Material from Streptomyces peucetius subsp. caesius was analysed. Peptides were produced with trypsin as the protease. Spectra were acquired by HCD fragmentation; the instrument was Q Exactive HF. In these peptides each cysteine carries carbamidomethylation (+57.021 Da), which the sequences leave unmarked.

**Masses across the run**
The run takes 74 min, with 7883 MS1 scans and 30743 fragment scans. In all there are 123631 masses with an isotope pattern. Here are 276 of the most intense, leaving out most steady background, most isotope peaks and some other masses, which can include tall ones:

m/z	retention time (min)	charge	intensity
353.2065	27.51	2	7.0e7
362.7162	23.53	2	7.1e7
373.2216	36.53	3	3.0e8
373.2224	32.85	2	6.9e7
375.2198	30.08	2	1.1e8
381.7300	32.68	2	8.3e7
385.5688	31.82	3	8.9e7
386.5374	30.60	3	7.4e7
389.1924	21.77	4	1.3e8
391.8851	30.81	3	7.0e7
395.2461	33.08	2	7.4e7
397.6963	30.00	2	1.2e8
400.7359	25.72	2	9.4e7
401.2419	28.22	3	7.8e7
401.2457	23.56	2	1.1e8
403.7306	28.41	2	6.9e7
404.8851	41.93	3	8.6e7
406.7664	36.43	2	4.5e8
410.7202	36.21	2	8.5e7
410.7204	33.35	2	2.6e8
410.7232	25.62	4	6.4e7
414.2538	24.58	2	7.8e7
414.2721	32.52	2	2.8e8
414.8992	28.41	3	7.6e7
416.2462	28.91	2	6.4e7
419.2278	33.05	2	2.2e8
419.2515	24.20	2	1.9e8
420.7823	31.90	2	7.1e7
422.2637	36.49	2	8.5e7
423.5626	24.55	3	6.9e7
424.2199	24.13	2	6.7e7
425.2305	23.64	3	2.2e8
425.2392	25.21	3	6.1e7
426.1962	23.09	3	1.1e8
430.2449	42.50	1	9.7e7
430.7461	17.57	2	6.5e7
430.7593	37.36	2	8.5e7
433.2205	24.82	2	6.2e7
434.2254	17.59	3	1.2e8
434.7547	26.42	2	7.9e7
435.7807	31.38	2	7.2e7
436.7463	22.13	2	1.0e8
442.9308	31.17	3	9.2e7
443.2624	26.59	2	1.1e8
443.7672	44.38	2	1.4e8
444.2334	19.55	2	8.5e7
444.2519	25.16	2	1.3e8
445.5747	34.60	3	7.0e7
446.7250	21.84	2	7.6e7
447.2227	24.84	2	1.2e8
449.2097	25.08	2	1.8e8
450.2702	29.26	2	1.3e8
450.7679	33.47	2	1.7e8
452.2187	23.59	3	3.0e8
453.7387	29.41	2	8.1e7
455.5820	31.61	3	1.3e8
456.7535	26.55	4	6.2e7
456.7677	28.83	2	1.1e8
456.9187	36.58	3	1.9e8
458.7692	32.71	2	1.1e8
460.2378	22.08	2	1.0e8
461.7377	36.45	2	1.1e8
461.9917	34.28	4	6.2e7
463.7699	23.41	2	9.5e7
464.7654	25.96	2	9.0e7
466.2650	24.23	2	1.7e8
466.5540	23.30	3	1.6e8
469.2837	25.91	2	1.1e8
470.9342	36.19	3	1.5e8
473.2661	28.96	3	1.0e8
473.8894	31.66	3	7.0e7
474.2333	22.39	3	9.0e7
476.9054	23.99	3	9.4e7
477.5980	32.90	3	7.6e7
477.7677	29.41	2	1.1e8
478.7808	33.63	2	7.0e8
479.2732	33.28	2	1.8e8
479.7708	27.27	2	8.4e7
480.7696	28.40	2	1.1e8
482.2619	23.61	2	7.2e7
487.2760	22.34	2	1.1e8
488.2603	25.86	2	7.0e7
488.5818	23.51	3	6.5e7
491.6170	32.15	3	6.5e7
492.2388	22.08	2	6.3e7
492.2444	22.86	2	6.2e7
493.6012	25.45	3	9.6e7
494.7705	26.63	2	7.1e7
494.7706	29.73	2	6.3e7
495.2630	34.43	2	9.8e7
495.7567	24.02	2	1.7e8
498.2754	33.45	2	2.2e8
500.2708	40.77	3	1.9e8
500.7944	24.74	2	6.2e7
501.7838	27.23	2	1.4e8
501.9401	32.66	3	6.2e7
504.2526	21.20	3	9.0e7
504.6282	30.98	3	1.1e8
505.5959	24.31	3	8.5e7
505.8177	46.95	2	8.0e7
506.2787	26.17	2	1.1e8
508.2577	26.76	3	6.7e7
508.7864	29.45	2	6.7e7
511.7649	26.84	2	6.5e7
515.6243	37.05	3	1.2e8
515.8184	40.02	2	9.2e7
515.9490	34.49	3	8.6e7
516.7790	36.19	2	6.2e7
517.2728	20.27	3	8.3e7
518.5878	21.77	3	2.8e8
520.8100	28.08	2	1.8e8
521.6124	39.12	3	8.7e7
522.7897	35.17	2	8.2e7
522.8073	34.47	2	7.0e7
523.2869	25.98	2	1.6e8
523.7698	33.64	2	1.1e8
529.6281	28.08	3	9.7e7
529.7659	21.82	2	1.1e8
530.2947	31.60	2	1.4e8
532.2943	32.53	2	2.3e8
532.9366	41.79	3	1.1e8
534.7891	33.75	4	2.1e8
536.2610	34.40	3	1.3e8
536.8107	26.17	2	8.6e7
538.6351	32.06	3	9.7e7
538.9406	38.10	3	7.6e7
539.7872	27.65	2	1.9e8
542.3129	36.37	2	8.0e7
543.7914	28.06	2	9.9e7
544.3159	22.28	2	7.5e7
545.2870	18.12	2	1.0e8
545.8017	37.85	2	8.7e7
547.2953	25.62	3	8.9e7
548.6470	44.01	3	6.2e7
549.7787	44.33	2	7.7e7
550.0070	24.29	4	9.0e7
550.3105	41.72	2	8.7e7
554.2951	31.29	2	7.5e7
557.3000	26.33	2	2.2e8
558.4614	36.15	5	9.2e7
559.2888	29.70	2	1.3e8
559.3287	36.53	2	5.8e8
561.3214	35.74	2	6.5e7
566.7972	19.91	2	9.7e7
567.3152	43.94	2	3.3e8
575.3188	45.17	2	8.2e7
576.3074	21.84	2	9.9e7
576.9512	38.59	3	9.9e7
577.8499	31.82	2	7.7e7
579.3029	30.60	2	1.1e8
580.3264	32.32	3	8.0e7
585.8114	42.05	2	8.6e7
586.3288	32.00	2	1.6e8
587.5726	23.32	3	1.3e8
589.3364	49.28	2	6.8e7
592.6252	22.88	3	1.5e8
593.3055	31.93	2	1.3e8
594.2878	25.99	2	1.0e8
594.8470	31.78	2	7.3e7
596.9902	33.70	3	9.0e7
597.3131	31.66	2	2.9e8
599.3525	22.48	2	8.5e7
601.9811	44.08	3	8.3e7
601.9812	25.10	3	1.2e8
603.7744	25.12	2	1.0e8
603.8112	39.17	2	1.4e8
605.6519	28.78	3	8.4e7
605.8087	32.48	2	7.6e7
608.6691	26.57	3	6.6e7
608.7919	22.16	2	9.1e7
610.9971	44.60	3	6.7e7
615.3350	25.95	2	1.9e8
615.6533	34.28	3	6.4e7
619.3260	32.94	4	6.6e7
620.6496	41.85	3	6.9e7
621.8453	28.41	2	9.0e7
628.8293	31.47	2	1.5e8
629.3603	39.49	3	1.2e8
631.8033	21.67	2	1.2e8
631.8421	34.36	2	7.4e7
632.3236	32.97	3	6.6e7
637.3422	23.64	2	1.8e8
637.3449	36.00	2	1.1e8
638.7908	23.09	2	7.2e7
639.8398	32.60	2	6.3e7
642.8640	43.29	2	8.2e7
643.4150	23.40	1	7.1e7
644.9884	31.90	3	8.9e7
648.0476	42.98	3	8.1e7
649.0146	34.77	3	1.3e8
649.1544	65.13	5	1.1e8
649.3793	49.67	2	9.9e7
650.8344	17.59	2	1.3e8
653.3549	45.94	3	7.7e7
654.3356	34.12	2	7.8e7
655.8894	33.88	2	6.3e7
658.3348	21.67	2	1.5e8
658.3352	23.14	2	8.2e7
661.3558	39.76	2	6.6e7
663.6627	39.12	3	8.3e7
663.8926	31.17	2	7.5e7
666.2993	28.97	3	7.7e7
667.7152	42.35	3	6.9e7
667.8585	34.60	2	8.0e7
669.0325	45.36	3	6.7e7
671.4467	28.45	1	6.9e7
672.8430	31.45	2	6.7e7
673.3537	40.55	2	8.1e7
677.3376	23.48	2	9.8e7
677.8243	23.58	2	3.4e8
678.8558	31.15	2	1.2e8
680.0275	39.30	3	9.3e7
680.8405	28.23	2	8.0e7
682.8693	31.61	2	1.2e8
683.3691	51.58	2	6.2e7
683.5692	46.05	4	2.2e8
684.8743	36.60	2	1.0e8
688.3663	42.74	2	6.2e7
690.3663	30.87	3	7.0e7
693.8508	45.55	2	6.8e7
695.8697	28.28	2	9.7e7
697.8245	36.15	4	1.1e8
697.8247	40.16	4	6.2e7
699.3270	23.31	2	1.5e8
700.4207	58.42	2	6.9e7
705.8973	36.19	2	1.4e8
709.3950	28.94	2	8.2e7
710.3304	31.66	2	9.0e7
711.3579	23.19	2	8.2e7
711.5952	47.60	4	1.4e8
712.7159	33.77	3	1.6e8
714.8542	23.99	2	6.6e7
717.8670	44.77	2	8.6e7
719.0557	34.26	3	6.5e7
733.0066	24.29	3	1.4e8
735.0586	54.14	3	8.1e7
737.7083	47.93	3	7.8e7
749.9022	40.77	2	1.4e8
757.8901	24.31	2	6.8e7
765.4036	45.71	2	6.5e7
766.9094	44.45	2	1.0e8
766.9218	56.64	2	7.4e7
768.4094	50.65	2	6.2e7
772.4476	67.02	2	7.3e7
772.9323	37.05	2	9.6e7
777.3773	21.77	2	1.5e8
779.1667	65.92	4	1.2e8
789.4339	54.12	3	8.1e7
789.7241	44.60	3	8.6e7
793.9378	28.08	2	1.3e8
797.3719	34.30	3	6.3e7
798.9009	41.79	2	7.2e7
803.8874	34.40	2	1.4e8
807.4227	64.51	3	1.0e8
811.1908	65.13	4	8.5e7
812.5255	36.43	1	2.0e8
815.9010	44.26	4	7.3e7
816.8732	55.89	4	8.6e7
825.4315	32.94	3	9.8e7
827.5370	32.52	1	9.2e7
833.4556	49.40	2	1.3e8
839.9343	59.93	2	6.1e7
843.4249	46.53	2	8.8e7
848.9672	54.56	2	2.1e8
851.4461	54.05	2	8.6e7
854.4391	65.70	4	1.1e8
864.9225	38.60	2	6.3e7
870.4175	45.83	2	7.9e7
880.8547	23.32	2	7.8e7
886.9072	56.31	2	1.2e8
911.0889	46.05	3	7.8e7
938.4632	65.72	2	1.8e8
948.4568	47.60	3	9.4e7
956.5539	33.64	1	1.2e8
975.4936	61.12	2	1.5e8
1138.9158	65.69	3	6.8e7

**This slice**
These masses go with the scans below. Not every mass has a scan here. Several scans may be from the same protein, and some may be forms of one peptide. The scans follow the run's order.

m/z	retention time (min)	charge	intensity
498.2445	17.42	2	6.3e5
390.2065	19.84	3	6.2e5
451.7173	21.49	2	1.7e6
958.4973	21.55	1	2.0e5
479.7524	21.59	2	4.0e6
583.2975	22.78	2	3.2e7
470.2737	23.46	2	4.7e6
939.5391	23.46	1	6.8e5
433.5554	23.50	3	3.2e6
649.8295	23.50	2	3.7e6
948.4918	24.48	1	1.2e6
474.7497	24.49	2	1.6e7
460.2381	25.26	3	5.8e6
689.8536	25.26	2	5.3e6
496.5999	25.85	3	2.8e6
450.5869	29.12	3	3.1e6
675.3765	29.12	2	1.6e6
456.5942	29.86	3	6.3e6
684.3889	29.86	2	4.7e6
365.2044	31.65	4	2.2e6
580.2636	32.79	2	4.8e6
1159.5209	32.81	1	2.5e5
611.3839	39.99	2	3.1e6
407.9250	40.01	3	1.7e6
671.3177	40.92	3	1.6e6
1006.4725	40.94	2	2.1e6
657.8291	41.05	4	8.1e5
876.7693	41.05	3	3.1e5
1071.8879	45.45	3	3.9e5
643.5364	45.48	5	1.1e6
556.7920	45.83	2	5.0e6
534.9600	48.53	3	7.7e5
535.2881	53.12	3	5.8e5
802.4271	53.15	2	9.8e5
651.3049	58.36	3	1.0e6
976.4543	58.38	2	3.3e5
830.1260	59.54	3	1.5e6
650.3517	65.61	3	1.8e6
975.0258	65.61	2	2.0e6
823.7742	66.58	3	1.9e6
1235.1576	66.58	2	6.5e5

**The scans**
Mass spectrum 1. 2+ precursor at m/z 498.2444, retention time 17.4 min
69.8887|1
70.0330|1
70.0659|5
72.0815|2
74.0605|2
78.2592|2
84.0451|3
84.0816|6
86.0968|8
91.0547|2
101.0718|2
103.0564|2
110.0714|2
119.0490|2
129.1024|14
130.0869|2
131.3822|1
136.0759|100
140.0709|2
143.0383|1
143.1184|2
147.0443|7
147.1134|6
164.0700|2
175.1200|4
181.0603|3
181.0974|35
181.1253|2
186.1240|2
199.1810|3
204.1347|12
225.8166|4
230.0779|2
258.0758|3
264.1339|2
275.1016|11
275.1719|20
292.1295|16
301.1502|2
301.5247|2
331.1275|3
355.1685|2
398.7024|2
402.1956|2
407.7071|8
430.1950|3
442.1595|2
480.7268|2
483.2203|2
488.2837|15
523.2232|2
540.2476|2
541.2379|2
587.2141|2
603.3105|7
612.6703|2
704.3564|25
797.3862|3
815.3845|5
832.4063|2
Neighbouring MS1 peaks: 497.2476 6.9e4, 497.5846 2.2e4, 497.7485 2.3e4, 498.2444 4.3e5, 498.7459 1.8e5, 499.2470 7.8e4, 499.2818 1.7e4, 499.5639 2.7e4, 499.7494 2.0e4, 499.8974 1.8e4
Peaks accounted for: y1 (147.1134); y2 (204.1347); y3 (275.1719); y6 (488.2837); y7 (603.3105); y8 (704.3564); b2 (292.1295); y1-H2O (129.1024); y1-NH3 (130.0869); y2-H2O (186.1240); y9-NH3 (815.3845); y9-H2O++ (407.7071); b2-NH3 (275.1016); a2 (264.1339); internal DGG (230.0779); internal TDGG (331.1275); imm V (72.0815); imm T (74.0605); imm Q-NH3 (84.0451); imm K-NH3 (84.0816); imm Q (101.0718); imm Y (136.0759)
Suggested sequence: YQTDGGVAGK
Estimated confidence: 99%
Other candidates: none close
From: Immune inhibitor A (OGH68_13245, A0ABY6I6I0)

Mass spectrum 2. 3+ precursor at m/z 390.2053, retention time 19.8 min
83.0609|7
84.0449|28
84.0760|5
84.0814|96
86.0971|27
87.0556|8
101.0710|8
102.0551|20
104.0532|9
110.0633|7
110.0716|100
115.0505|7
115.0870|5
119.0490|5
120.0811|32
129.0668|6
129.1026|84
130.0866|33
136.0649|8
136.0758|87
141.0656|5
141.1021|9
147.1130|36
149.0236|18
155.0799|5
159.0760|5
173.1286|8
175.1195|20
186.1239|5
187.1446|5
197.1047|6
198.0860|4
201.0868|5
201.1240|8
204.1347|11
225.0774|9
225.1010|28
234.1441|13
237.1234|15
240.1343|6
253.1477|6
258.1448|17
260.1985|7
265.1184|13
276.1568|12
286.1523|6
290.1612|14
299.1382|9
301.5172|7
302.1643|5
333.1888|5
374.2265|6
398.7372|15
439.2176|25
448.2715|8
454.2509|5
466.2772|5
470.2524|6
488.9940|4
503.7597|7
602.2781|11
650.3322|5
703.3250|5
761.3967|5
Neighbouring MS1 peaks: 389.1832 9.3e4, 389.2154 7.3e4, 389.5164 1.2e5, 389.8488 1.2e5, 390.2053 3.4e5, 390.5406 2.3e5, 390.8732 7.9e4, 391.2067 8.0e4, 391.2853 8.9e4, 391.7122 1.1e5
Peaks accounted for: y1 (147.1130); y2 (276.1568); y3 (439.2176); y4 (602.2781); y5 (703.3250); b2 (225.1010); b4 (466.2772); y1-H2O (129.1026); y1-NH3 (130.0866); y2-H2O (258.1448); b4-H2O (448.2715); a2 (197.1047); imm E-H2O (84.0449); imm K-NH3 (84.0814); imm L/I (86.0971); imm E (102.0551); imm H (110.0716); imm Y (136.0758)
Suggested sequence: HSLKTYYEK
Estimated confidence: 99%
Other candidates: none close
From: Immune inhibitor A (OGH68_13245, A0ABY6I6I0)

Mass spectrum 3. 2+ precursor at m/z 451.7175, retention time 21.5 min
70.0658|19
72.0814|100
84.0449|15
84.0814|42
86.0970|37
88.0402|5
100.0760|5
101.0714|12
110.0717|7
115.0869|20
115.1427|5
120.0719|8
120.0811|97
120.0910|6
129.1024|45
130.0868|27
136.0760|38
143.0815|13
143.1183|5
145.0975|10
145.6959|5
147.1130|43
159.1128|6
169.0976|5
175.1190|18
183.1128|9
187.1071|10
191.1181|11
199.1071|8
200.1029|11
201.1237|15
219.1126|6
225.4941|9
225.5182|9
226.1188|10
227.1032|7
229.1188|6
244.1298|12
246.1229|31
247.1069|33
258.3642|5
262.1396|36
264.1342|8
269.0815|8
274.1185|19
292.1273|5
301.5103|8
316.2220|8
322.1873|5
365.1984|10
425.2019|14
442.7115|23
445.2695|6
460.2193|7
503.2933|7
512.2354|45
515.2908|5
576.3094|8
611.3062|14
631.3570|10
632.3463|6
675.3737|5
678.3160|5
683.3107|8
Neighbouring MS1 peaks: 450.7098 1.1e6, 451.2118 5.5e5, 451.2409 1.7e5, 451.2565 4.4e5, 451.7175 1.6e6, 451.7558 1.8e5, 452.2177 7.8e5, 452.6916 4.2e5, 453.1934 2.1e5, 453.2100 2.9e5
Peaks accounted for: y1 (147.1130); y2 (262.1396); y3 (425.2019); y4 (512.2354); y5 (611.3062); b2 (292.1273); y1-H2O (129.1024); y1-NH3 (130.0868); y2-H2O (244.1298); b2-H2O (274.1185); b4-H2O (460.2193); a1 (101.0714); a2 (264.1342); parent-H2O++ (442.7115); imm V (72.0814); imm Q-NH3 (84.0449); imm K-NH3 (84.0814); imm D (88.0402); imm Y (136.0760)
Suggested sequence: QYVSYDK
Estimated confidence: 99%
Other candidates: none close
From: Immune inhibitor A (OGH68_13245, A0ABY6I6I0)

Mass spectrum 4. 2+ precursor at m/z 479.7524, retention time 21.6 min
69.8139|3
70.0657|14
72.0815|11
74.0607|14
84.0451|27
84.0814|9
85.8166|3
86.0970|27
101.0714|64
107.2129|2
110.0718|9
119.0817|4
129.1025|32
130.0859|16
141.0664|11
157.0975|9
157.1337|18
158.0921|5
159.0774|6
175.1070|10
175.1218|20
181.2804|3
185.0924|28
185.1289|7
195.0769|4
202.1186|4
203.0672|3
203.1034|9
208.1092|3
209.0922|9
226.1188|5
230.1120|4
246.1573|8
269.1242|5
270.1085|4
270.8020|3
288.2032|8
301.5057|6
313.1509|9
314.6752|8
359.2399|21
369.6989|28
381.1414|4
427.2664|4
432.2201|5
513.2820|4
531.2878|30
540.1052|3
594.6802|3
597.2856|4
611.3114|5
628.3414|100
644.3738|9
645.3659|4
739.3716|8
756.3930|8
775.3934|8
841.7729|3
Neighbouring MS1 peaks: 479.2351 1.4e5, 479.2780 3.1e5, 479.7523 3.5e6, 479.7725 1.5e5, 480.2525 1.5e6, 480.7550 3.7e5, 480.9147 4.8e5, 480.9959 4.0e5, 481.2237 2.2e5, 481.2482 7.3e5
Peaks accounted for: y1 (175.1218); y2 (288.2032); y3 (359.2399); y5 (531.2878); y6 (628.3414); y6++ (314.6752); y7 (756.3930); b2 (203.1034); y1-NH3 (158.0921); y5-H2O (513.2820); y6-NH3 (611.3114); y7-NH3 (739.3716); y7-H2O++ (369.6989); b2-H2O (185.0924); b3-H2O (313.1509); a1 (74.0607); a2 (175.1070); internal AL-CO (157.1337); internal AL (185.1289); internal TQ-CO (202.1186); internal QP (226.1188); internal TQ (230.1120); internal PGD (270.1085); imm P (70.0657); imm Q-NH3 (84.0451); imm L/I (86.0970); imm Q (101.0714)
Suggested sequence: TTQPGDALR
Estimated confidence: 99%
Other candidates: none close
From: 3-phosphoshikimate 1-carboxyvinyltransferase (aroA, A0ABY6IEF2)

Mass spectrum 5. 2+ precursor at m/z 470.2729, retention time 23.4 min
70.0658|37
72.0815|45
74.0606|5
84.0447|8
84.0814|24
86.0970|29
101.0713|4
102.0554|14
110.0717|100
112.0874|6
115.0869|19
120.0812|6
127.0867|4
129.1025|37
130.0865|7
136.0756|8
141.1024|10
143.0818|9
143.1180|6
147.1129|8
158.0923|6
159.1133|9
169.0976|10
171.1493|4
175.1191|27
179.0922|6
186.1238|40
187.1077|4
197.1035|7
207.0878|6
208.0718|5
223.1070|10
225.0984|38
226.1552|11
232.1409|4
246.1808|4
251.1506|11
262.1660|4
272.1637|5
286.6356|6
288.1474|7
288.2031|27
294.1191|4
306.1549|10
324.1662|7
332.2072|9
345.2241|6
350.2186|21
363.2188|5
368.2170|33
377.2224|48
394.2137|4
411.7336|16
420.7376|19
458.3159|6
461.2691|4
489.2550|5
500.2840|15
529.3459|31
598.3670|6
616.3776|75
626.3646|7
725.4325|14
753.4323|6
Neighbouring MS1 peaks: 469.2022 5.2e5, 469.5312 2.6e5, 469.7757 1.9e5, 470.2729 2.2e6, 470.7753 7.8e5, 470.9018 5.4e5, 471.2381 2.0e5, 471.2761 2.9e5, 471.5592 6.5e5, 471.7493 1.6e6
Peaks accounted for: y1 (175.1191); y2 (232.1409); y3 (345.2241); y5 (529.3459); y6 (616.3776); y7 (753.4323); y7++ (377.2224); y8++ (420.7376); b2 (187.1077); b3 (324.1662); y1-NH3 (158.0923); y6-H2O (598.3670); y7-H2O++ (368.2170); y8-H2O++ (411.7336); b2-H2O (169.0976); b3-H2O (306.1549); a2 (159.1133); parent-H2O++ (461.2691); internal SH-CO (197.1035); internal SH-H2O (207.0878); internal SH (225.0984); imm V (72.0815); imm L/I (86.0970); imm H (110.0717); imm R-NH3 (112.0874)
Suggested sequence: VSHSALLGR
Estimated confidence: 99%
Other candidates: none close
From: 3-phosphoshikimate 1-carboxyvinyltransferase (aroA, A0ABY6IEF2)

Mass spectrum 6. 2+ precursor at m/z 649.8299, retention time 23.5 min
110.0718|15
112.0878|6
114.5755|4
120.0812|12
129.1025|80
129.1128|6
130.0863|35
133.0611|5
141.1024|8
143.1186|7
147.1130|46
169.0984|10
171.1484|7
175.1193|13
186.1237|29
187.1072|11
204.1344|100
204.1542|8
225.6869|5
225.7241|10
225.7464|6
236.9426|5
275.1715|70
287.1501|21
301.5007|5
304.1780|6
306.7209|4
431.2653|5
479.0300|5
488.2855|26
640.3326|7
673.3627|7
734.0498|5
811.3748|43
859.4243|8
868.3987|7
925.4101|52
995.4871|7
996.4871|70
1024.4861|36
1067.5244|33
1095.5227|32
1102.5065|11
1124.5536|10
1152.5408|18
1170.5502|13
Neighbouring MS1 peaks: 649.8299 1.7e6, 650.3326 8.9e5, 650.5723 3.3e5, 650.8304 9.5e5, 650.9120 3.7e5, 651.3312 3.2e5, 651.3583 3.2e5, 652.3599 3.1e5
Relative to scan 1, this peptide measures about 303.17 Da heavier. Shared peaks include that scan's y1, y2, y3 and y6.
Peaks accounted for: y1 (147.1130); y2 (204.1344); y3 (275.1715); y5 (431.2653); y6 (488.2855); y10 (995.4871); b2 (304.1780); b6 (811.3748); b7 (868.3987); b8 (925.4101); b9 (1024.4861); b10 (1095.5227); b11 (1152.5408); y1-H2O (129.1025); y1-NH3 (130.0863); y2-H2O (186.1237); y2-NH3 (187.1072); b2-NH3 (287.1501); a9 (996.4871); a10 (1067.5244); a11 (1124.5536); imm R-NH3 (112.0878); imm F (120.0812); imm R (129.1128)
Suggested sequence: FRYQTDGGVAGK
Estimated confidence: 99%
Other candidates: none close
From: Immune inhibitor A (OGH68_13245, A0ABY6I6I0)

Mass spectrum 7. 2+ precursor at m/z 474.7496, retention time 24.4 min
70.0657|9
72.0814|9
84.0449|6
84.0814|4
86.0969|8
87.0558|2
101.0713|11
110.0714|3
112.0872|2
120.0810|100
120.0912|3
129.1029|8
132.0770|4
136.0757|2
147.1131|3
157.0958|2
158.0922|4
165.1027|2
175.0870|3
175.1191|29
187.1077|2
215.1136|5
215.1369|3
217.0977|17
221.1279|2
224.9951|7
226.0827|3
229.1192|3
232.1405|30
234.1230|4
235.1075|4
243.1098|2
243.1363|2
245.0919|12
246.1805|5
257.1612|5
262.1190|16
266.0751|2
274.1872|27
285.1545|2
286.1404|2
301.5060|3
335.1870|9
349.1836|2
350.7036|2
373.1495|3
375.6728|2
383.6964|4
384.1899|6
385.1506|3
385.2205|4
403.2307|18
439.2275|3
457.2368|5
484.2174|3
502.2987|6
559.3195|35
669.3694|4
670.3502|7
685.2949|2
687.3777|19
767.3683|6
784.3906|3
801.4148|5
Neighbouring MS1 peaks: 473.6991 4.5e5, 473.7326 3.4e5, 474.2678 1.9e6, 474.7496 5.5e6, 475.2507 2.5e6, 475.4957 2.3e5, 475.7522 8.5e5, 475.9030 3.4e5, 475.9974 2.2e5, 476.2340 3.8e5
Peaks accounted for: y1 (175.1191); y2 (274.1872); y3 (403.2307); y4 (502.2987); y5 (559.3195); y6 (687.3777); y7 (801.4148); b2 (262.1190); y1-NH3 (158.0922); y2-NH3 (257.1612); y3-H2O (385.2205); y4-NH3++ (243.1363); y6-H2O (669.3694); y6-NH3 (670.3502); y6-H2O++ (335.1870); y7-NH3 (784.3906); b2-NH3 (245.0919); b3-NH3 (373.1495); a2 (234.1230); internal GV-CO (129.1029); internal GV (157.0958); internal NQ-CO (215.1136); internal VE (229.1192); internal NQ (243.1098); internal QGV (285.1545); internal GVE (286.1404); imm V (72.0814); imm E-H2O (84.0449); imm N (87.0558); imm Q (101.0713); imm R-NH3 (112.0872); imm F (120.0810)
Suggested sequence: FNQGVEVR
Estimated confidence: 99%
Other candidates: none close
From: 3-phosphoshikimate 1-carboxyvinyltransferase (aroA, A0ABY6IEF2)

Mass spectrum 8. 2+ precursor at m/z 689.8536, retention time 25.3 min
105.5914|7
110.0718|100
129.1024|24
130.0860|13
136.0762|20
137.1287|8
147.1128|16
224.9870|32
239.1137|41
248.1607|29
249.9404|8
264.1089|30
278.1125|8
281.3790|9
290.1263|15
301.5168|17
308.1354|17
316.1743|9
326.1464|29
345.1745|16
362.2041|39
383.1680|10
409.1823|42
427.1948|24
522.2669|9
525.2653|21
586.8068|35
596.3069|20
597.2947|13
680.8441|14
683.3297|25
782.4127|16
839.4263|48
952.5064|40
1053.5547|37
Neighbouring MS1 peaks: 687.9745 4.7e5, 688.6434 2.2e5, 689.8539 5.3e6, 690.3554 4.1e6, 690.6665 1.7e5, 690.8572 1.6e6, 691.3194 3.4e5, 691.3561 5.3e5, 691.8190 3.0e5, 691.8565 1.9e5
Peaks accounted for: y1 (147.1128); y2 (248.1607); y3 (362.2041); y4 (525.2653); y5 (596.3069); y6 (683.3297); y7 (782.4127); y8 (839.4263); y9 (952.5064); y10 (1053.5547); b3 (326.1464); b4 (427.1948); b6 (597.2947); y1-H2O (129.1024); y1-NH3 (130.0860); y3-NH3 (345.1745); y11-H2O++ (586.8068); b3-H2O (308.1354); b4-H2O (409.1823); b5-H2O (522.2669); parent-H2O++ (680.8441); internal TH (239.1137); internal YN (278.1125); imm H (110.0718); imm Y (136.0762)
Suggested sequence: STHTLGVSAYNTK
Estimated confidence: 99%
Other candidates: none close
From: Immune inhibitor A (OGH68_13245, A0ABY6I6I0)

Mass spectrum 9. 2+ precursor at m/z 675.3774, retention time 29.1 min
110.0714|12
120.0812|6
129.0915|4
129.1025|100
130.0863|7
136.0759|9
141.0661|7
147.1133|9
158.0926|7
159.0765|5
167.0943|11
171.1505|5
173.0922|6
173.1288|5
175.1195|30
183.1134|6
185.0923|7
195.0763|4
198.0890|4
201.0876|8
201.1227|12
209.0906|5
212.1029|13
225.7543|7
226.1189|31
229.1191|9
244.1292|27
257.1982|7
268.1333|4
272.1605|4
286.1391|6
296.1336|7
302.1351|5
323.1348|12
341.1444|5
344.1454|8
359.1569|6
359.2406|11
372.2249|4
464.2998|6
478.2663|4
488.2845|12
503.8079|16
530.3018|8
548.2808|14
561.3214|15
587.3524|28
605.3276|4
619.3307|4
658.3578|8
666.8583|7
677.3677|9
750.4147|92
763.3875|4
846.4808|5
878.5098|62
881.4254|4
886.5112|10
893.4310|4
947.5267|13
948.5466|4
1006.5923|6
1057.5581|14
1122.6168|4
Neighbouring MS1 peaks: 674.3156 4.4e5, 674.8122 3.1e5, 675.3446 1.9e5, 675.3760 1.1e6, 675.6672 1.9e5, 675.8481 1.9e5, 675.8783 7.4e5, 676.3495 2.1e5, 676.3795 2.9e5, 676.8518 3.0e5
Peaks accounted for: y1 (175.1195); y3 (359.2406); y4 (488.2845); y5 (587.3524); y6 (750.4147); y7 (878.5098); y8++ (503.8079); y9++ (561.3214); b2 (229.1191); b3 (344.1454); y1-NH3 (158.0926); a2 (201.1227); parent-NH3++ (666.8583); internal DK (244.1292); internal KK (257.1982); internal DDK (359.1569); internal DKK (372.2249); imm Y (136.0759)
Suggested sequence: LDDKKYVELAR
Estimated confidence: 99%
Other candidates: none close
From: Immune inhibitor A (OGH68_13245, A0ABY6I6I0)

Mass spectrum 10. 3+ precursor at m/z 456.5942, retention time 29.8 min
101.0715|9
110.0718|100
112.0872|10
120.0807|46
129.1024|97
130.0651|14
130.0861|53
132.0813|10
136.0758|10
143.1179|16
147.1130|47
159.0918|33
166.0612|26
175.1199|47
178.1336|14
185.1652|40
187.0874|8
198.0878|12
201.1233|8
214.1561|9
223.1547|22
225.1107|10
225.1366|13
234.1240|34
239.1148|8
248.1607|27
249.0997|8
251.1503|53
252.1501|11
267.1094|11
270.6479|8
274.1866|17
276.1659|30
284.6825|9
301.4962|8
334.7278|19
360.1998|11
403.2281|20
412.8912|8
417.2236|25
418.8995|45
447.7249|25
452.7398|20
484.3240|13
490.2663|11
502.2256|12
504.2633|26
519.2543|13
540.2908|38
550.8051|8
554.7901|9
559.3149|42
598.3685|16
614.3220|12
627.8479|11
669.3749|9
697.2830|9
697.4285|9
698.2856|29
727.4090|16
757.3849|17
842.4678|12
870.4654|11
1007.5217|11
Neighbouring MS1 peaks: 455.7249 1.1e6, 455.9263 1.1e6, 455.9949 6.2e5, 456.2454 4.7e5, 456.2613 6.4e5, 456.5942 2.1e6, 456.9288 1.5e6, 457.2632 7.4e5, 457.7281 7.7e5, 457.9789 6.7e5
Peaks accounted for: y1 (147.1130); y2 (248.1607); y10++ (559.3149); y11++ (627.8479); y11+++ (418.8995); b2 (251.1503); b9 (1007.5217); b9++ (504.2633); y1-H2O (129.1024); y1-NH3 (130.0861); y10-NH3++ (550.8051); a2 (223.1547); internal ETDR (502.2256); imm H (110.0718); imm R-NH3 (112.0872)
Suggested sequence: LHETDRLAALTK
Estimated confidence: 90%
Other candidates: none close
From: 3-phosphoshikimate 1-carboxyvinyltransferase (aroA, A0ABY6IEF2)

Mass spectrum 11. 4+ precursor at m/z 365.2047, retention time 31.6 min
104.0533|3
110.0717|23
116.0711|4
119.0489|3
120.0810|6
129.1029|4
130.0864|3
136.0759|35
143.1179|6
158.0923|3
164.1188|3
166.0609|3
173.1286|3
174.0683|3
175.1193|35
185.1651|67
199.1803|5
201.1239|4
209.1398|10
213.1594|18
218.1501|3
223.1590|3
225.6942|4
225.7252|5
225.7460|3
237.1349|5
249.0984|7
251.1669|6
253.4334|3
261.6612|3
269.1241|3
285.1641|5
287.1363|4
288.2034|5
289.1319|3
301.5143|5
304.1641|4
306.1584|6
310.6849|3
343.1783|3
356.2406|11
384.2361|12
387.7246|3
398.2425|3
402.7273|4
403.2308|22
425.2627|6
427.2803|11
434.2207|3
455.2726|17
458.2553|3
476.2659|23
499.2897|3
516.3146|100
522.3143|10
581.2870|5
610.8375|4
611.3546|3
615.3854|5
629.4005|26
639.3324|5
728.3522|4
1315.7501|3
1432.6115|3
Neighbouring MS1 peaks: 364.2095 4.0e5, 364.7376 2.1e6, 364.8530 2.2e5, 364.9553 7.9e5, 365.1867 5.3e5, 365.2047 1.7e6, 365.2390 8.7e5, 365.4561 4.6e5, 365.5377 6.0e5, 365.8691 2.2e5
Peaks accounted for: y1 (175.1193); y2 (288.2034); y3 (425.2627); y4 (522.3143); y4++ (261.6612); y11++ (610.8375); b2 (237.1349); b6++ (310.6849); b8++ (402.7273); y1-NH3 (158.0923); a2 (209.1398); imm M (104.0533); imm H (110.0717); b8++ 13C (403.2308)
Suggested sequence: HVGGRLPSMPHIR at M+1
Estimated confidence: 99%
Other candidates: none close
From: 3-phosphoshikimate 1-carboxyvinyltransferase (aroA, A0ABY6IEF2)

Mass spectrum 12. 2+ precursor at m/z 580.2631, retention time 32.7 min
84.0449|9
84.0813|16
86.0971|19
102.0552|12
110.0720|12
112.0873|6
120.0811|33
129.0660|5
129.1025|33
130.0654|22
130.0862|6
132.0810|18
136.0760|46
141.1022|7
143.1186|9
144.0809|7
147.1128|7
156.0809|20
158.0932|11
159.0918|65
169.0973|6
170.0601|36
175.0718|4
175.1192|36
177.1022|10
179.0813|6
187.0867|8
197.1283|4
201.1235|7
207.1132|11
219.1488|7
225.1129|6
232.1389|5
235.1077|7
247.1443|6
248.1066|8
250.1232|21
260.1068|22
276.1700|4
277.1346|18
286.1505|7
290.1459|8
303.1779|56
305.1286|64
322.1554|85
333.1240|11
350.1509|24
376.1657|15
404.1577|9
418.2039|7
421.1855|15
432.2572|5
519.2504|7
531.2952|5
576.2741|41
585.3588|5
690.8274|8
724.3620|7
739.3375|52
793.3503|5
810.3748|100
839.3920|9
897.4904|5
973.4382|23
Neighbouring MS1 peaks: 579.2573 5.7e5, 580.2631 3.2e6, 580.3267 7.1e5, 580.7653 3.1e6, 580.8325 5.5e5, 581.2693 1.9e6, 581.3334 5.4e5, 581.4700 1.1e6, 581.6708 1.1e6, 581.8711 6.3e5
Peaks accounted for: y1 (175.1192); y2 (232.1389); y3 (303.1779); y4 (418.2039); y5 (519.2504); y6 (576.2741); y7 (739.3375); y8 (810.3748); y9 (973.4382); b2 (350.1509); b3 (421.1855); y1-NH3 (158.0932); y3-NH3 (286.1505); y8-NH3 (793.3503); a2 (322.1554); internal AG (129.0660); internal YA-CO (207.1132); internal YA (235.1077); imm R-NH3 (112.0873); imm Y (136.0760); imm W (159.0918)
Suggested sequence: WYAYGTDAGR
Estimated confidence: 99%
Other candidates: none close
From: Immune inhibitor A (OGH68_13245, A0ABY6I6I0)

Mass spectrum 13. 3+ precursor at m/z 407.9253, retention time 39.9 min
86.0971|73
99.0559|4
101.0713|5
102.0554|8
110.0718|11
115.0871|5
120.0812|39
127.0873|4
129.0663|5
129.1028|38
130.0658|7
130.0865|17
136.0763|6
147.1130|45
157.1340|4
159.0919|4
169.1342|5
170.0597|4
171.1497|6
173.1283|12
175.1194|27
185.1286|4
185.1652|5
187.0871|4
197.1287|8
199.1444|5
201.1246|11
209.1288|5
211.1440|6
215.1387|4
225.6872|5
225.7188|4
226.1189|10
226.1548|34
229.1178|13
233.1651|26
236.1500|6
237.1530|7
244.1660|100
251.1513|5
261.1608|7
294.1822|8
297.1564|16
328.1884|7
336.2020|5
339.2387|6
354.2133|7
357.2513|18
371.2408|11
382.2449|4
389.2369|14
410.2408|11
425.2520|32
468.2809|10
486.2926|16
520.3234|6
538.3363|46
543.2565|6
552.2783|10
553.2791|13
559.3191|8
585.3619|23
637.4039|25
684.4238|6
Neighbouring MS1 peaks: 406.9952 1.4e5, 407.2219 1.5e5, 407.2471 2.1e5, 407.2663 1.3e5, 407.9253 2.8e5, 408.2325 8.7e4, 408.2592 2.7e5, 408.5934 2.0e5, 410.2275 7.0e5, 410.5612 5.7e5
Peaks accounted for: y1 (147.1130); y2 (244.1660); y3 (357.2513); y4 (486.2926); y5 (585.3619); y6 (684.4238); b2 (226.1548); b3 (354.2133); b4 (425.2520); b5 (538.3363); b6 (637.4039); y1-H2O (129.1028); y1-NH3 (130.0865); y3-H2O (339.2387); y4-H2O (468.2809); b2-NH3 (209.1288); b3-H2O (336.2020); b5-H2O (520.3234); b5-NH3++ (261.1608); internal AL-CO (157.1340); internal VV-CO (171.1497); internal AL (185.1286); internal VV (199.1444); internal VE-CO (201.1246); internal LP (211.1440); internal PQ (226.1189); internal VE (229.1178); internal PQA (297.1564); internal VVE (328.1884); internal PQAL (410.2408); imm L/I (86.0971); imm Q (101.0713); imm E (102.0554)
Suggested sequence: KPQALVVELPK
Estimated confidence: 99%
Other candidates: none close
From: Immune inhibitor A (OGH68_13245, A0ABY6I6I0)

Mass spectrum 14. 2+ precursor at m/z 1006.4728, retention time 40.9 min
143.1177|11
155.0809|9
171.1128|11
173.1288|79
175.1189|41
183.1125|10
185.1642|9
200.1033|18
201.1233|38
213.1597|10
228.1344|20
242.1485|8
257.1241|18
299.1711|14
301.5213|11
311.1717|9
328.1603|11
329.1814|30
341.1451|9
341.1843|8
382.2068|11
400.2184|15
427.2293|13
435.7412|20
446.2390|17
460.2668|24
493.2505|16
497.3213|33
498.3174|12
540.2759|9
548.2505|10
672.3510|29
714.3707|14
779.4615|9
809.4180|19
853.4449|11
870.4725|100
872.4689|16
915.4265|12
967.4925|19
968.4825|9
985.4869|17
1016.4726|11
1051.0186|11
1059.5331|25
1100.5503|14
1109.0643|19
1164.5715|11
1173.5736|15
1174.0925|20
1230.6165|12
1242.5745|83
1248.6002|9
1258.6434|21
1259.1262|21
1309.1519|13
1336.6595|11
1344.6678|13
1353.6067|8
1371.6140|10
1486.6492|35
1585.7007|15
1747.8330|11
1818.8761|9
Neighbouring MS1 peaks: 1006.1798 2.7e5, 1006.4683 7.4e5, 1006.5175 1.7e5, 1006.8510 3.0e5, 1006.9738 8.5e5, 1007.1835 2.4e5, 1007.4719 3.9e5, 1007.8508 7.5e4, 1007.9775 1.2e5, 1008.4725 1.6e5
Peaks accounted for: y1 (175.1189); y3 (460.2668); y5 (672.3510); y8 (915.4265); y9 (1016.4726); y11 (1242.5745); y12 (1371.6140); y13 (1486.6492); y14 (1585.7007); b2 (171.1128); b3 (228.1344); b4 (299.1711); b5 (427.2293); y12-H2O (1353.6067); a2 (143.1177); internal GAQ (257.1241); internal GGEP (341.1451)
Suggested sequence: AVGAQVDEPETGGEPDVWR
Estimated confidence: 99%
Other candidates: none close
From: 3-phosphoshikimate 1-carboxyvinyltransferase (aroA, A0ABY6IEF2)

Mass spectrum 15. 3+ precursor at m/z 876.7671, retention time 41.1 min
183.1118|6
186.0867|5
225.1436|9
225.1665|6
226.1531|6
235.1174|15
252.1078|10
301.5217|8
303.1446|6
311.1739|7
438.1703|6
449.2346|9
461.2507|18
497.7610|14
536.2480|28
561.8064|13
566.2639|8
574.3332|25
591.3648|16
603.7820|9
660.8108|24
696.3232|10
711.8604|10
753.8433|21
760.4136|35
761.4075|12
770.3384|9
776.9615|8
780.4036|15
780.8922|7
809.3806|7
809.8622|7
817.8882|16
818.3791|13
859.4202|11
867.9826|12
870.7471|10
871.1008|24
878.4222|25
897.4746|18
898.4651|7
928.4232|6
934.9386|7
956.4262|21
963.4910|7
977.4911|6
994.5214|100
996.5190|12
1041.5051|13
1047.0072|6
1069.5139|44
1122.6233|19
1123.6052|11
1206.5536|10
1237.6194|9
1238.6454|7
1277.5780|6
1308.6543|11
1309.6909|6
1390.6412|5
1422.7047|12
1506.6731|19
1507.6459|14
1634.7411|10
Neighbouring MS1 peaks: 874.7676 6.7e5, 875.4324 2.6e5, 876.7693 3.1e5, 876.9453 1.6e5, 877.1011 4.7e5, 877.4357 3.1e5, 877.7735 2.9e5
Peaks accounted for: y4 (461.2507); y5 (574.3332); y6 (760.4136); y7 (897.4746); y7++ (449.2346); y8 (994.5214); y8++ (497.7610); y9 (1122.6233); y9++ (561.8064); y10 (1237.6194); y12 (1422.7047); y12++ (711.8604); y13++ (780.4036); y17++ (1047.0072); b4 (536.2480); b6 (770.3384); b7 (956.4262); b8 (1069.5139); b9 (1206.5536); b9++ (603.7820); b10++ (660.8108); b11++ (696.3232); b12 (1506.6731); b12++ (753.8433); b13 (1634.7411); b13++ (817.8882); b15++ (934.9386); y8-NH3 (977.4911); b2-NH3 (303.1446); b13-NH3++ (809.3806); a7 (928.4232); parent-H2O+++ (870.7471); parent-NH3+++ (871.1008); internal NA (186.0867); internal KP (226.1531); internal PH (235.1174); internal HN (252.1078); internal HNAD (438.1703)
Suggested sequence: YRTDSFWLHNADKPHWIASQR
Estimated confidence: 99%
Other candidates: none close
From: Immune inhibitor A (OGH68_13245, A0ABY6I6I0)

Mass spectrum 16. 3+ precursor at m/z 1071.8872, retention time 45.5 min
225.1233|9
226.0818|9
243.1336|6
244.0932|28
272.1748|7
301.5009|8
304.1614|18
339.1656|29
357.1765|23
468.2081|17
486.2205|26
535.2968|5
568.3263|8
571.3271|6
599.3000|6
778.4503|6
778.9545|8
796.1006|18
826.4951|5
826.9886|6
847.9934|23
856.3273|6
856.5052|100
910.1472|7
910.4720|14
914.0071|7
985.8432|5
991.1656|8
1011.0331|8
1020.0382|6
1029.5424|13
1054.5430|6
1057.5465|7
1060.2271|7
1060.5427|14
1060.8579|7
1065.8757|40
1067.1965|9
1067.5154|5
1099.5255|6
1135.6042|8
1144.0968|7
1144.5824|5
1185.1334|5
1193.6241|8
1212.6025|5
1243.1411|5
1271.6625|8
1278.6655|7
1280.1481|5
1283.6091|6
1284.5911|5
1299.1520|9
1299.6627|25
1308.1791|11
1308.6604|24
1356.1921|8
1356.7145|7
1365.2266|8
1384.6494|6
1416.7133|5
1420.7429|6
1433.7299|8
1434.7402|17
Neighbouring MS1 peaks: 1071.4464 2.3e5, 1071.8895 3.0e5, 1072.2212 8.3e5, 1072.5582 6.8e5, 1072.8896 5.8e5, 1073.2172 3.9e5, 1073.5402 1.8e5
Peaks accounted for: y5 (535.2968); y10++ (568.3263); y15++ (856.5052); y16++ (914.0071); y20++ (1144.0968); y21++ (1193.6241); y24++ (1308.1791); b2 (243.1336); b3 (357.1765); b4 (486.2205); b5 (599.3000); b23++ (1271.6625); y15-NH3++ (847.9934); y18-H2O++ (1020.0382); y20-NH3++ (1135.6042); y21-NH3++ (1185.1334); y24-H2O++ (1299.1520); y24-NH3++ (1299.6627); y25-NH3++ (1356.1921); y26-NH3++ (1420.7429); b2-H2O (225.1233); b3-H2O (339.1656); b4-H2O (468.2081); parent-H2O+++ (1065.8757); internal NE-H2O (226.0818); internal NE (244.0932)
Suggested sequence: EINELGGDVTETEDGLHIRPRPLHGGVFR
Estimated confidence: 90%
Other candidates: none close
From: 3-phosphoshikimate 1-carboxyvinyltransferase (aroA, A0ABY6IEF2)

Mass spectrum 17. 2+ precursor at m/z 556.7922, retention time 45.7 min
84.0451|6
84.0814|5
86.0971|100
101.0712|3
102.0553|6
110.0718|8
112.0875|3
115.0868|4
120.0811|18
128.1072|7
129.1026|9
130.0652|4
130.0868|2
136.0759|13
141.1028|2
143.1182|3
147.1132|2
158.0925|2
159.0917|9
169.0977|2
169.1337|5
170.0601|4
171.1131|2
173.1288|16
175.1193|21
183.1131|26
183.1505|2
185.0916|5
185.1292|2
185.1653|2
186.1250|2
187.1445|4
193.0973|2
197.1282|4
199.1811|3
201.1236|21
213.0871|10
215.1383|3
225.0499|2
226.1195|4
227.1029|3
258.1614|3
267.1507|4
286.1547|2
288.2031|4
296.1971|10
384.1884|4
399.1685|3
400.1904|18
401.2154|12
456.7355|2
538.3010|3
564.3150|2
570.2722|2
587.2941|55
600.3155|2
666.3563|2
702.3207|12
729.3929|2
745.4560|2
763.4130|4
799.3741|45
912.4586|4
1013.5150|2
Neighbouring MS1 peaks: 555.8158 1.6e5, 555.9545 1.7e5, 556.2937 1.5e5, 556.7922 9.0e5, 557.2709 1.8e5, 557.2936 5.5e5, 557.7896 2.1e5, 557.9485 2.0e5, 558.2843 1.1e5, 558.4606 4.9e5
Peaks accounted for: y1 (175.1193); y3 (401.2154); y4 (587.2941); y5 (702.3207); y6 (799.3741); y6++ (400.1904); y7 (912.4586); y7++ (456.7355); y8 (1013.5150); b2 (201.1236); y1-NH3 (158.0925); y2-H2O (286.1547); y3-NH3 (384.1884); y4-NH3 (570.2722); b2-H2O (183.1131); b3-H2O (296.1971); a2 (173.1288); internal PD-CO (185.0916); internal TI-CO (187.1445); internal TI-H2O (197.1282); internal PD (213.0871); internal TI (215.1383); internal PE (227.1029); internal PDW (399.1685); imm E-H2O (84.0451); imm L/I (86.0971); imm E (102.0553); imm R-NH3 (112.0875); imm W (159.0917)
Suggested sequence: VTIPDWPER
Estimated confidence: 99%
Other candidates: none close
From: 3-phosphoshikimate 1-carboxyvinyltransferase (aroA, A0ABY6IEF2)

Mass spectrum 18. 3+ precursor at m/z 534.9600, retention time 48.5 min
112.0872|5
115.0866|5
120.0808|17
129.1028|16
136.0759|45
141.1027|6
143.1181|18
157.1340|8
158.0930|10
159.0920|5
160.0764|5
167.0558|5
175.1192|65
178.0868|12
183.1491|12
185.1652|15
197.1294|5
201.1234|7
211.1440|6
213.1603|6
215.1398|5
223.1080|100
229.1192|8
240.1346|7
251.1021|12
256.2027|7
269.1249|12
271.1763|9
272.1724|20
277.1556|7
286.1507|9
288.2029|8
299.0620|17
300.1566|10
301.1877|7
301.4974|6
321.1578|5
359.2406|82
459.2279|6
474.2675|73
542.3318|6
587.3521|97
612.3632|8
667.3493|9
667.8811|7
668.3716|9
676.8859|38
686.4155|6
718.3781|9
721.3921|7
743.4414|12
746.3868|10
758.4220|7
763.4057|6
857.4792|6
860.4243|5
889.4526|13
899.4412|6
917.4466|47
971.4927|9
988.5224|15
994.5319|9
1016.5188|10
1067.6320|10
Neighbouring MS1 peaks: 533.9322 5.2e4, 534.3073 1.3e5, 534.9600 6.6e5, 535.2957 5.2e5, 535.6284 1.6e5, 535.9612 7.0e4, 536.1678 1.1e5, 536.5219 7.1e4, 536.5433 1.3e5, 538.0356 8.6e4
Peaks accounted for: y1 (175.1192); y2 (288.2029); y3 (359.2406); y4 (474.2675); y5 (587.3521); y6 (686.4155); y7 (743.4414); y8 (857.4792); y10 (1067.6320); y11++ (612.3632); y12++ (676.8859); y13++ (758.4220); b2 (251.1021); b6 (746.3868); b7 (860.4243); b8 (917.4466); b8++ (459.2279); b9 (1016.5188); y1-NH3 (158.0930); y2-NH3 (271.1763); y12-H2O++ (667.8811); y12-NH3++ (668.3716); b8-H2O (899.4412); a2 (223.1080); a8 (889.4526); a9 (988.5224); internal PL-CO (183.1491); internal VI-CO (185.1652); internal ID-CO (201.1234); internal PL (211.1440); internal VI (213.1603); internal ID (229.1192); internal ER (286.1507); internal IDA (300.1566); imm R-NH3 (112.0872); imm Y (136.0759)
Suggested sequence: SYERPLNGVIDALR
Estimated confidence: 99%
Other candidates: none close
From: 3-phosphoshikimate 1-carboxyvinyltransferase (aroA, A0ABY6IEF2)

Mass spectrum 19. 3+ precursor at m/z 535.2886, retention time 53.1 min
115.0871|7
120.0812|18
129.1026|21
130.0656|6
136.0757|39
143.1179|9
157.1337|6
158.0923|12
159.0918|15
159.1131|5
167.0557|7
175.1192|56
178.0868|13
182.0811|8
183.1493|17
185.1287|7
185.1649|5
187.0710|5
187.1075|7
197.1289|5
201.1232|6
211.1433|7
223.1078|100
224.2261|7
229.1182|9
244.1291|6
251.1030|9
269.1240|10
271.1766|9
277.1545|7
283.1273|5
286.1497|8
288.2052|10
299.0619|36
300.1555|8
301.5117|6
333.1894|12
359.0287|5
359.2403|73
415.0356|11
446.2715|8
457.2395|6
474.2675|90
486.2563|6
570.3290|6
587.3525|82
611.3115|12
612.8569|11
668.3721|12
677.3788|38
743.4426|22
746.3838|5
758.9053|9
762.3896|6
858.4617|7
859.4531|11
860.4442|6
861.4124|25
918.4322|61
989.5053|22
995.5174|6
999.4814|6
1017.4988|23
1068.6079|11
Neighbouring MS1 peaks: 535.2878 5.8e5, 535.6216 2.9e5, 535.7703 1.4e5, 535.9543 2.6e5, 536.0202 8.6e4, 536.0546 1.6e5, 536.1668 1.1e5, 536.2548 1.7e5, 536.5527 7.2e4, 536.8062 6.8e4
Relative to scan 18, the neutral mass is about 0.99 Da heavier. The peaks in common include that scan's b2, b6, y1, y2, y3, y4, y5 and y7. Shifted by that mass: scan 18's b7 to 861.4124, b8 to 918.4322, b9 to 1017.4988, y8 to 858.4617, y10 to 1068.6079.
Peaks accounted for: y1 (175.1192); y2 (288.2052); y3 (359.2403); y4 (474.2675); y5 (587.3525); y7 (743.4426); y8 (858.4617); y10 (1068.6079); y11++ (612.8569); y12++ (677.3788); y13++ (758.9053); b2 (251.1030); b6 (746.3838); b7 (861.4124); b8 (918.4322); b9 (1017.4988); y1-NH3 (158.0923); y2-NH3 (271.1766); y4-NH3 (457.2395); y5-NH3 (570.3290); y12-H2O++ (668.3721); b9-H2O (999.4814); a2 (223.1078); a9 (989.5053); internal AL-CO (157.1337); internal PL-CO (183.1493); internal AL (185.1287); internal DA (187.0710); internal LN[Deamidated]-CO (201.1232); internal PL (211.1433); internal LN[Deamidated] (229.1182); internal ER (286.1497); internal IDA (300.1555); imm Y (136.0757)
Suggested sequence: SYERPLN[Deamidated]GVIDALR
Estimated confidence: 99%
Other candidates: none close
From: 3-phosphoshikimate 1-carboxyvinyltransferase (aroA, A0ABY6IEF2)

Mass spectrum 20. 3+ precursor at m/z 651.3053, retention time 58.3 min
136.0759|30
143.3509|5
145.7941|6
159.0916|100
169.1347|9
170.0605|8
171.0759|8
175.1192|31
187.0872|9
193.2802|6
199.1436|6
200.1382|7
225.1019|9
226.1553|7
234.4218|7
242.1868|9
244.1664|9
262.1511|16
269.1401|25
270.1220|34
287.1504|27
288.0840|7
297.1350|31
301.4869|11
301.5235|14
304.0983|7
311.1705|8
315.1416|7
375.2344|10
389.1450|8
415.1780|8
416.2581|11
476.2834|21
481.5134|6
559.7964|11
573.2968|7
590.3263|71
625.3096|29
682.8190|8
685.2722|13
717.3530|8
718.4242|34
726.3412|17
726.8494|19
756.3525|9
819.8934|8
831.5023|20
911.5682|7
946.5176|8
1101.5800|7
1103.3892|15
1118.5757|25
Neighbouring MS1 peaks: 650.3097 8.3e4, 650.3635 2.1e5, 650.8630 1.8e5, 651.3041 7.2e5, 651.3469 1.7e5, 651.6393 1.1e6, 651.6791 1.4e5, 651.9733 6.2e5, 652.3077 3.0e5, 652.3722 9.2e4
Peaks accounted for: y1 (175.1192); y2 (262.1511); y3 (375.2344); y4 (476.2834); y5 (590.3263); y6 (718.4242); y7 (831.5023); y7++ (416.2581); y8 (946.5176); y10 (1118.5757); y10++ (559.7964); y11++ (625.3096); y12++ (682.8190); y13++ (726.3412); b2 (315.1416); y5-NH3 (573.2968); b2-H2O (297.1350); b5-H2O (685.2722); b9-H2O (1103.3892); a2 (287.1504); internal LK (242.1868); internal GDD (288.0840); internal DMG (304.0983); internal WSD (389.1450); imm W (159.0916); y13++ 13C (726.8494)
Suggested sequence: QWWSDMGDDLKNTLSR
Estimated confidence: 99%
Other candidates: none close
From: Immune inhibitor A (OGH68_13245, A0ABY6I6I0)

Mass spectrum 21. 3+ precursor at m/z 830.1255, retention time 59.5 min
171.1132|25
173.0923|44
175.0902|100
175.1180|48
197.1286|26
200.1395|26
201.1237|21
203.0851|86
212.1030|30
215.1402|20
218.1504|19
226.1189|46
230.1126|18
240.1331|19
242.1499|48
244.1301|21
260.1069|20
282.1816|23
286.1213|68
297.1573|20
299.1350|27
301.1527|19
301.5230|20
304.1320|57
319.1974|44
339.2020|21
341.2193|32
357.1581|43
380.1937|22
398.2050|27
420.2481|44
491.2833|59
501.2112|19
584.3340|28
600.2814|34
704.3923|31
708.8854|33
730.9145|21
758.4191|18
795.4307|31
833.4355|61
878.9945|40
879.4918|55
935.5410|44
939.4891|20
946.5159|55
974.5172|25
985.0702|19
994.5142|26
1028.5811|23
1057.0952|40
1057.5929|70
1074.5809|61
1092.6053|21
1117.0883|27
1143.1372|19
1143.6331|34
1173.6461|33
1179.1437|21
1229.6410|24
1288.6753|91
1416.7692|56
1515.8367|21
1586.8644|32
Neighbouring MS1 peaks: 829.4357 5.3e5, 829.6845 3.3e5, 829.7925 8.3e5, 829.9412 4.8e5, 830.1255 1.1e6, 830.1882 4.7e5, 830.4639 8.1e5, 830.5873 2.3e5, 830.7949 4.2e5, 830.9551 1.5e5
Peaks accounted for: y2 (218.1504); y3 (319.1974); y4 (420.2481); y5 (491.2833); y7 (704.3923); y8 (833.4355); y9 (946.5159); y10 (1074.5809); y11 (1173.6461); y12 (1288.6753); y13 (1416.7692); y13++ (708.8854); y14 (1515.8367); y14++ (758.4191); y15 (1586.8644); y17++ (878.9945); y18++ (935.5410); y19++ (985.0702); y20++ (1028.5811); y21++ (1057.0952); y22++ (1092.6053); y23++ (1143.1372); b2 (203.0851); b3 (304.1320); y2-H2O (200.1395); y2-NH3 (201.1237); b3-H2O (286.1213); b4-H2O (357.1581); b6-H2O (501.2112); b7-H2O (600.2814); a2 (175.0902); internal IG (171.1132); internal AT (173.0923); internal TAG-H2O (212.1030); internal TAG (230.1126); internal QI (242.1499); internal KD (244.1301); internal ATAG (301.1527); internal VQI (341.2193); y17++ 13C (879.4918); y21++ 13C (1057.5929); y23++ 13C (1143.6331)
Suggested sequence: MATAGSVIGLAVKDVQIENVATTAK at M+1
Estimated confidence: 99%
Other candidates: none close
From: 3-phosphoshikimate 1-carboxyvinyltransferase (aroA, A0ABY6IEF2)

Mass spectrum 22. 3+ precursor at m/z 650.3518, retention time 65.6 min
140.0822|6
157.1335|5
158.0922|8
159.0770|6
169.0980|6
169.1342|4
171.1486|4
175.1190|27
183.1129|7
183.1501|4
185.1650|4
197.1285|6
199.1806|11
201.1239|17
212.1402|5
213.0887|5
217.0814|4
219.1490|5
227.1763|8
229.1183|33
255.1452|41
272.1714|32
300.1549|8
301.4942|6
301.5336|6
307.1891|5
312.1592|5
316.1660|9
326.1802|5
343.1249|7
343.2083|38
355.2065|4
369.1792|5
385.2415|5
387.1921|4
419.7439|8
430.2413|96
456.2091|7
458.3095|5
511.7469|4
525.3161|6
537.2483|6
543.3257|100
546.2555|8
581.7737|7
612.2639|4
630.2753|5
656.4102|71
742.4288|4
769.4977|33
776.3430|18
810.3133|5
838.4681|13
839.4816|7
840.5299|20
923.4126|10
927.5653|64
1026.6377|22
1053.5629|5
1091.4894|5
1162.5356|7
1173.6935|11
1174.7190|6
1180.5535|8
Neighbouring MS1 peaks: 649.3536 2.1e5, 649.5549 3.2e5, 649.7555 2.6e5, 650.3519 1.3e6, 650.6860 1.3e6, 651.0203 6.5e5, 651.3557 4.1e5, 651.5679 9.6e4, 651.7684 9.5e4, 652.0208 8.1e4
Peaks accounted for: y1 (175.1190); y2 (272.1714); y3 (343.2083); y4 (430.2413); y5 (543.3257); y6 (656.4102); y7 (769.4977); y8 (840.5299); y9 (927.5653); y10 (1026.6377); y11 (1173.6935); b2 (229.1183); b3 (300.1549); b4 (387.1921); b8 (776.3430); b9 (923.4126); b12 (1180.5535); y1-NH3 (158.0922); y2-NH3 (255.1452); y3-NH3 (326.1802); y5-H2O (525.3161); b4-H2O (369.1792); b5-H2O (456.2091); b7-H2O (630.2753); b11-H2O (1091.4894); b12-H2O (1162.5356); a2 (201.1239); internal AS (159.0770); internal AP (169.0980); internal LL-CO (199.1806); internal LL (227.1763)
Suggested sequence: IDASSSSQFVSALLLSAPR
Estimated confidence: 99%
Other candidates: none close
From: 3-phosphoshikimate 1-carboxyvinyltransferase (aroA, A0ABY6IEF2)

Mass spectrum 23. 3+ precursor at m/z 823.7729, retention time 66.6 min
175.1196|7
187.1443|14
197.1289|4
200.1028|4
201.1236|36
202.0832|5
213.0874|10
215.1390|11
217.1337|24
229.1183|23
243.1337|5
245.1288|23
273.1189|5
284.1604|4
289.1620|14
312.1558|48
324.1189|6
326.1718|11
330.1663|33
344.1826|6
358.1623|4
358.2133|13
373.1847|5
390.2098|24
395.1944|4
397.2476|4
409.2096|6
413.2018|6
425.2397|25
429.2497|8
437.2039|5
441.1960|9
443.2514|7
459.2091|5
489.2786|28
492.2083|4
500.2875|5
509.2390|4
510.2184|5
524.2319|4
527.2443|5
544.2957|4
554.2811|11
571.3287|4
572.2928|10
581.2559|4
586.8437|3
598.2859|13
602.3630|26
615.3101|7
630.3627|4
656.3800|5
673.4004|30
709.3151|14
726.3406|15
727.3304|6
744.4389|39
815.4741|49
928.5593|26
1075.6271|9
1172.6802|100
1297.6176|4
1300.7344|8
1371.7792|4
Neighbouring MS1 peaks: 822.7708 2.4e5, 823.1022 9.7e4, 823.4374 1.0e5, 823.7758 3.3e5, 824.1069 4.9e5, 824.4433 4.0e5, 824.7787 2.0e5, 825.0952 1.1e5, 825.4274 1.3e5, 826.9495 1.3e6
Peaks accounted for: y1 (175.1196); y3 (289.1620); y4 (390.2098); y5 (489.2786); y6 (602.3630); y7 (673.4004); y8 (744.4389); y9 (815.4741); y10 (928.5593); y11 (1075.6271); y12 (1172.6802); y12++ (586.8437); y13 (1300.7344); y14 (1371.7792); b2 (229.1183); b3 (330.1663); b4 (443.2514); b5 (572.2928); b12 (1297.6176); y4-NH3 (373.1847); y7-NH3 (656.3800); b3-H2O (312.1558); b4-H2O (425.2397); b5-H2O (554.2811); a2 (201.1236); a5 (544.2957); internal LT-CO (187.1443); internal LT-H2O (197.1289); internal AQ (200.1028); internal SN (202.0832); internal PD (213.0874); internal LT (215.1390); internal PF-CO (217.1337); internal IE (243.1337); internal PF (245.1288); internal SNA (273.1189); internal PDL (326.1718); internal TIE (344.1826); internal PFL (358.2133); internal PDLS (413.2018); internal PFLA (429.2497); internal PFLAA (500.2875); internal PDLSN (527.2443); internal PFLAAA (571.3287); internal PDLSNA (598.2859)
Suggested sequence: DLTIEPDLSNAQPFLAAALVTGGR
Estimated confidence: 99%
Other candidates: none close
From: 3-phosphoshikimate 1-carboxyvinyltransferase (aroA, A0ABY6IEF2)

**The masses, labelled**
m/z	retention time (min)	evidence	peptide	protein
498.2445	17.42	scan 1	YQTDGGVAGK	Immune inhibitor A (A0ABY6I6I0)
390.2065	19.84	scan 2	HSLKTYYEK	Immune inhibitor A (A0ABY6I6I0)
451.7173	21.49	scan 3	QYVSYDK	Immune inhibitor A (A0ABY6I6I0)
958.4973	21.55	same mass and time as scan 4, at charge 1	TTQPGDALR	aroA
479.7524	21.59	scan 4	TTQPGDALR	aroA
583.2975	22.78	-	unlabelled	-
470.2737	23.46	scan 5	VSHSALLGR	aroA
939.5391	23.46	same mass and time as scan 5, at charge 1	VSHSALLGR	aroA
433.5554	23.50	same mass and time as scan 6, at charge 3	FRYQTDGGVAGK	Immune inhibitor A (A0ABY6I6I0)
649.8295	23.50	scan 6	FRYQTDGGVAGK	Immune inhibitor A (A0ABY6I6I0)
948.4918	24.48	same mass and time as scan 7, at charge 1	FNQGVEVR	aroA
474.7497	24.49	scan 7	FNQGVEVR	aroA
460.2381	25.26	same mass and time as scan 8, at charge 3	STHTLGVSAYNTK	Immune inhibitor A (A0ABY6I6I0)
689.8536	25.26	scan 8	STHTLGVSAYNTK	Immune inhibitor A (A0ABY6I6I0)
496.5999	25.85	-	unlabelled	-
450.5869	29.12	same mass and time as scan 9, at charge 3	LDDKKYVELAR	Immune inhibitor A (A0ABY6I6I0)
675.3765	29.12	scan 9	LDDKKYVELAR	Immune inhibitor A (A0ABY6I6I0)
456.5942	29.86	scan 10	LHETDRLAALTK	aroA
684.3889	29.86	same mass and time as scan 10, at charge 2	LHETDRLAALTK	aroA
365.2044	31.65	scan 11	HVGGRLPSMPHIR at M+1	aroA
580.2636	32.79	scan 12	WYAYGTDAGR	Immune inhibitor A (A0ABY6I6I0)
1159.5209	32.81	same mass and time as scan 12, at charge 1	WYAYGTDAGR	Immune inhibitor A (A0ABY6I6I0)
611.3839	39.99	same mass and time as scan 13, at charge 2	KPQALVVELPK	Immune inhibitor A (A0ABY6I6I0)
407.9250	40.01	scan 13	KPQALVVELPK	Immune inhibitor A (A0ABY6I6I0)
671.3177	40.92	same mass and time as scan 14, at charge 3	AVGAQVDEPETGGEPDVWR	aroA
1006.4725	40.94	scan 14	AVGAQVDEPETGGEPDVWR	aroA
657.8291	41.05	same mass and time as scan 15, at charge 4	YRTDSFWLHNADKPHWIASQR	Immune inhibitor A (A0ABY6I6I0)
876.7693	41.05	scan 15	YRTDSFWLHNADKPHWIASQR	Immune inhibitor A (A0ABY6I6I0)
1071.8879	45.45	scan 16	EINELGGDVTETEDGLHIRPRPLHGGVFR	aroA
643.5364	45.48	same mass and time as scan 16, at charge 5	EINELGGDVTETEDGLHIRPRPLHGGVFR	aroA
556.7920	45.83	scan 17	VTIPDWPER	aroA
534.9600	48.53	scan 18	SYERPLNGVIDALR	aroA
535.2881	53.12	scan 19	SYERPLN[Deamidated]GVIDALR	aroA
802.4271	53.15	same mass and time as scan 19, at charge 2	SYERPLN[Deamidated]GVIDALR	aroA
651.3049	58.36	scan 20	QWWSDMGDDLKNTLSR	Immune inhibitor A (A0ABY6I6I0)
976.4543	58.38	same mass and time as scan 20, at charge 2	QWWSDMGDDLKNTLSR	Immune inhibitor A (A0ABY6I6I0)
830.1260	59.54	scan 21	MATAGSVIGLAVKDVQIENVATTAK at M+1	aroA
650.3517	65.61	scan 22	IDASSSSQFVSALLLSAPR	aroA
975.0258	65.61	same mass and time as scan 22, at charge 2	IDASSSSQFVSALLLSAPR	aroA
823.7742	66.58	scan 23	DLTIEPDLSNAQPFLAAALVTGGR	aroA
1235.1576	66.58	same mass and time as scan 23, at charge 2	DLTIEPDLSNAQPFLAAALVTGGR	aroA

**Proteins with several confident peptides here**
- Scans 1, 2, 3, 6, 8, 9, 12, 13, 15 and 20: 10 peptides of Immune inhibitor A (OGH68_13245, A0ABY6I6I0). These scans cover residues 96-106, 194-202, 322-331, 438-461, 477-492, 579-590, 644-650 and 733-753 of its 805 residues.
- Scans 4, 5, 7, 10, 11, 14, 16, 17, 18, 19, 21, 22 and 23: 12 peptides of 3-phosphoshikimate 1-carboxyvinyltransferase (aroA, A0ABY6IEF2). These scans cover residues 140-153, 184-223, 231-300, 367-407 and 414-438 of its 453 residues.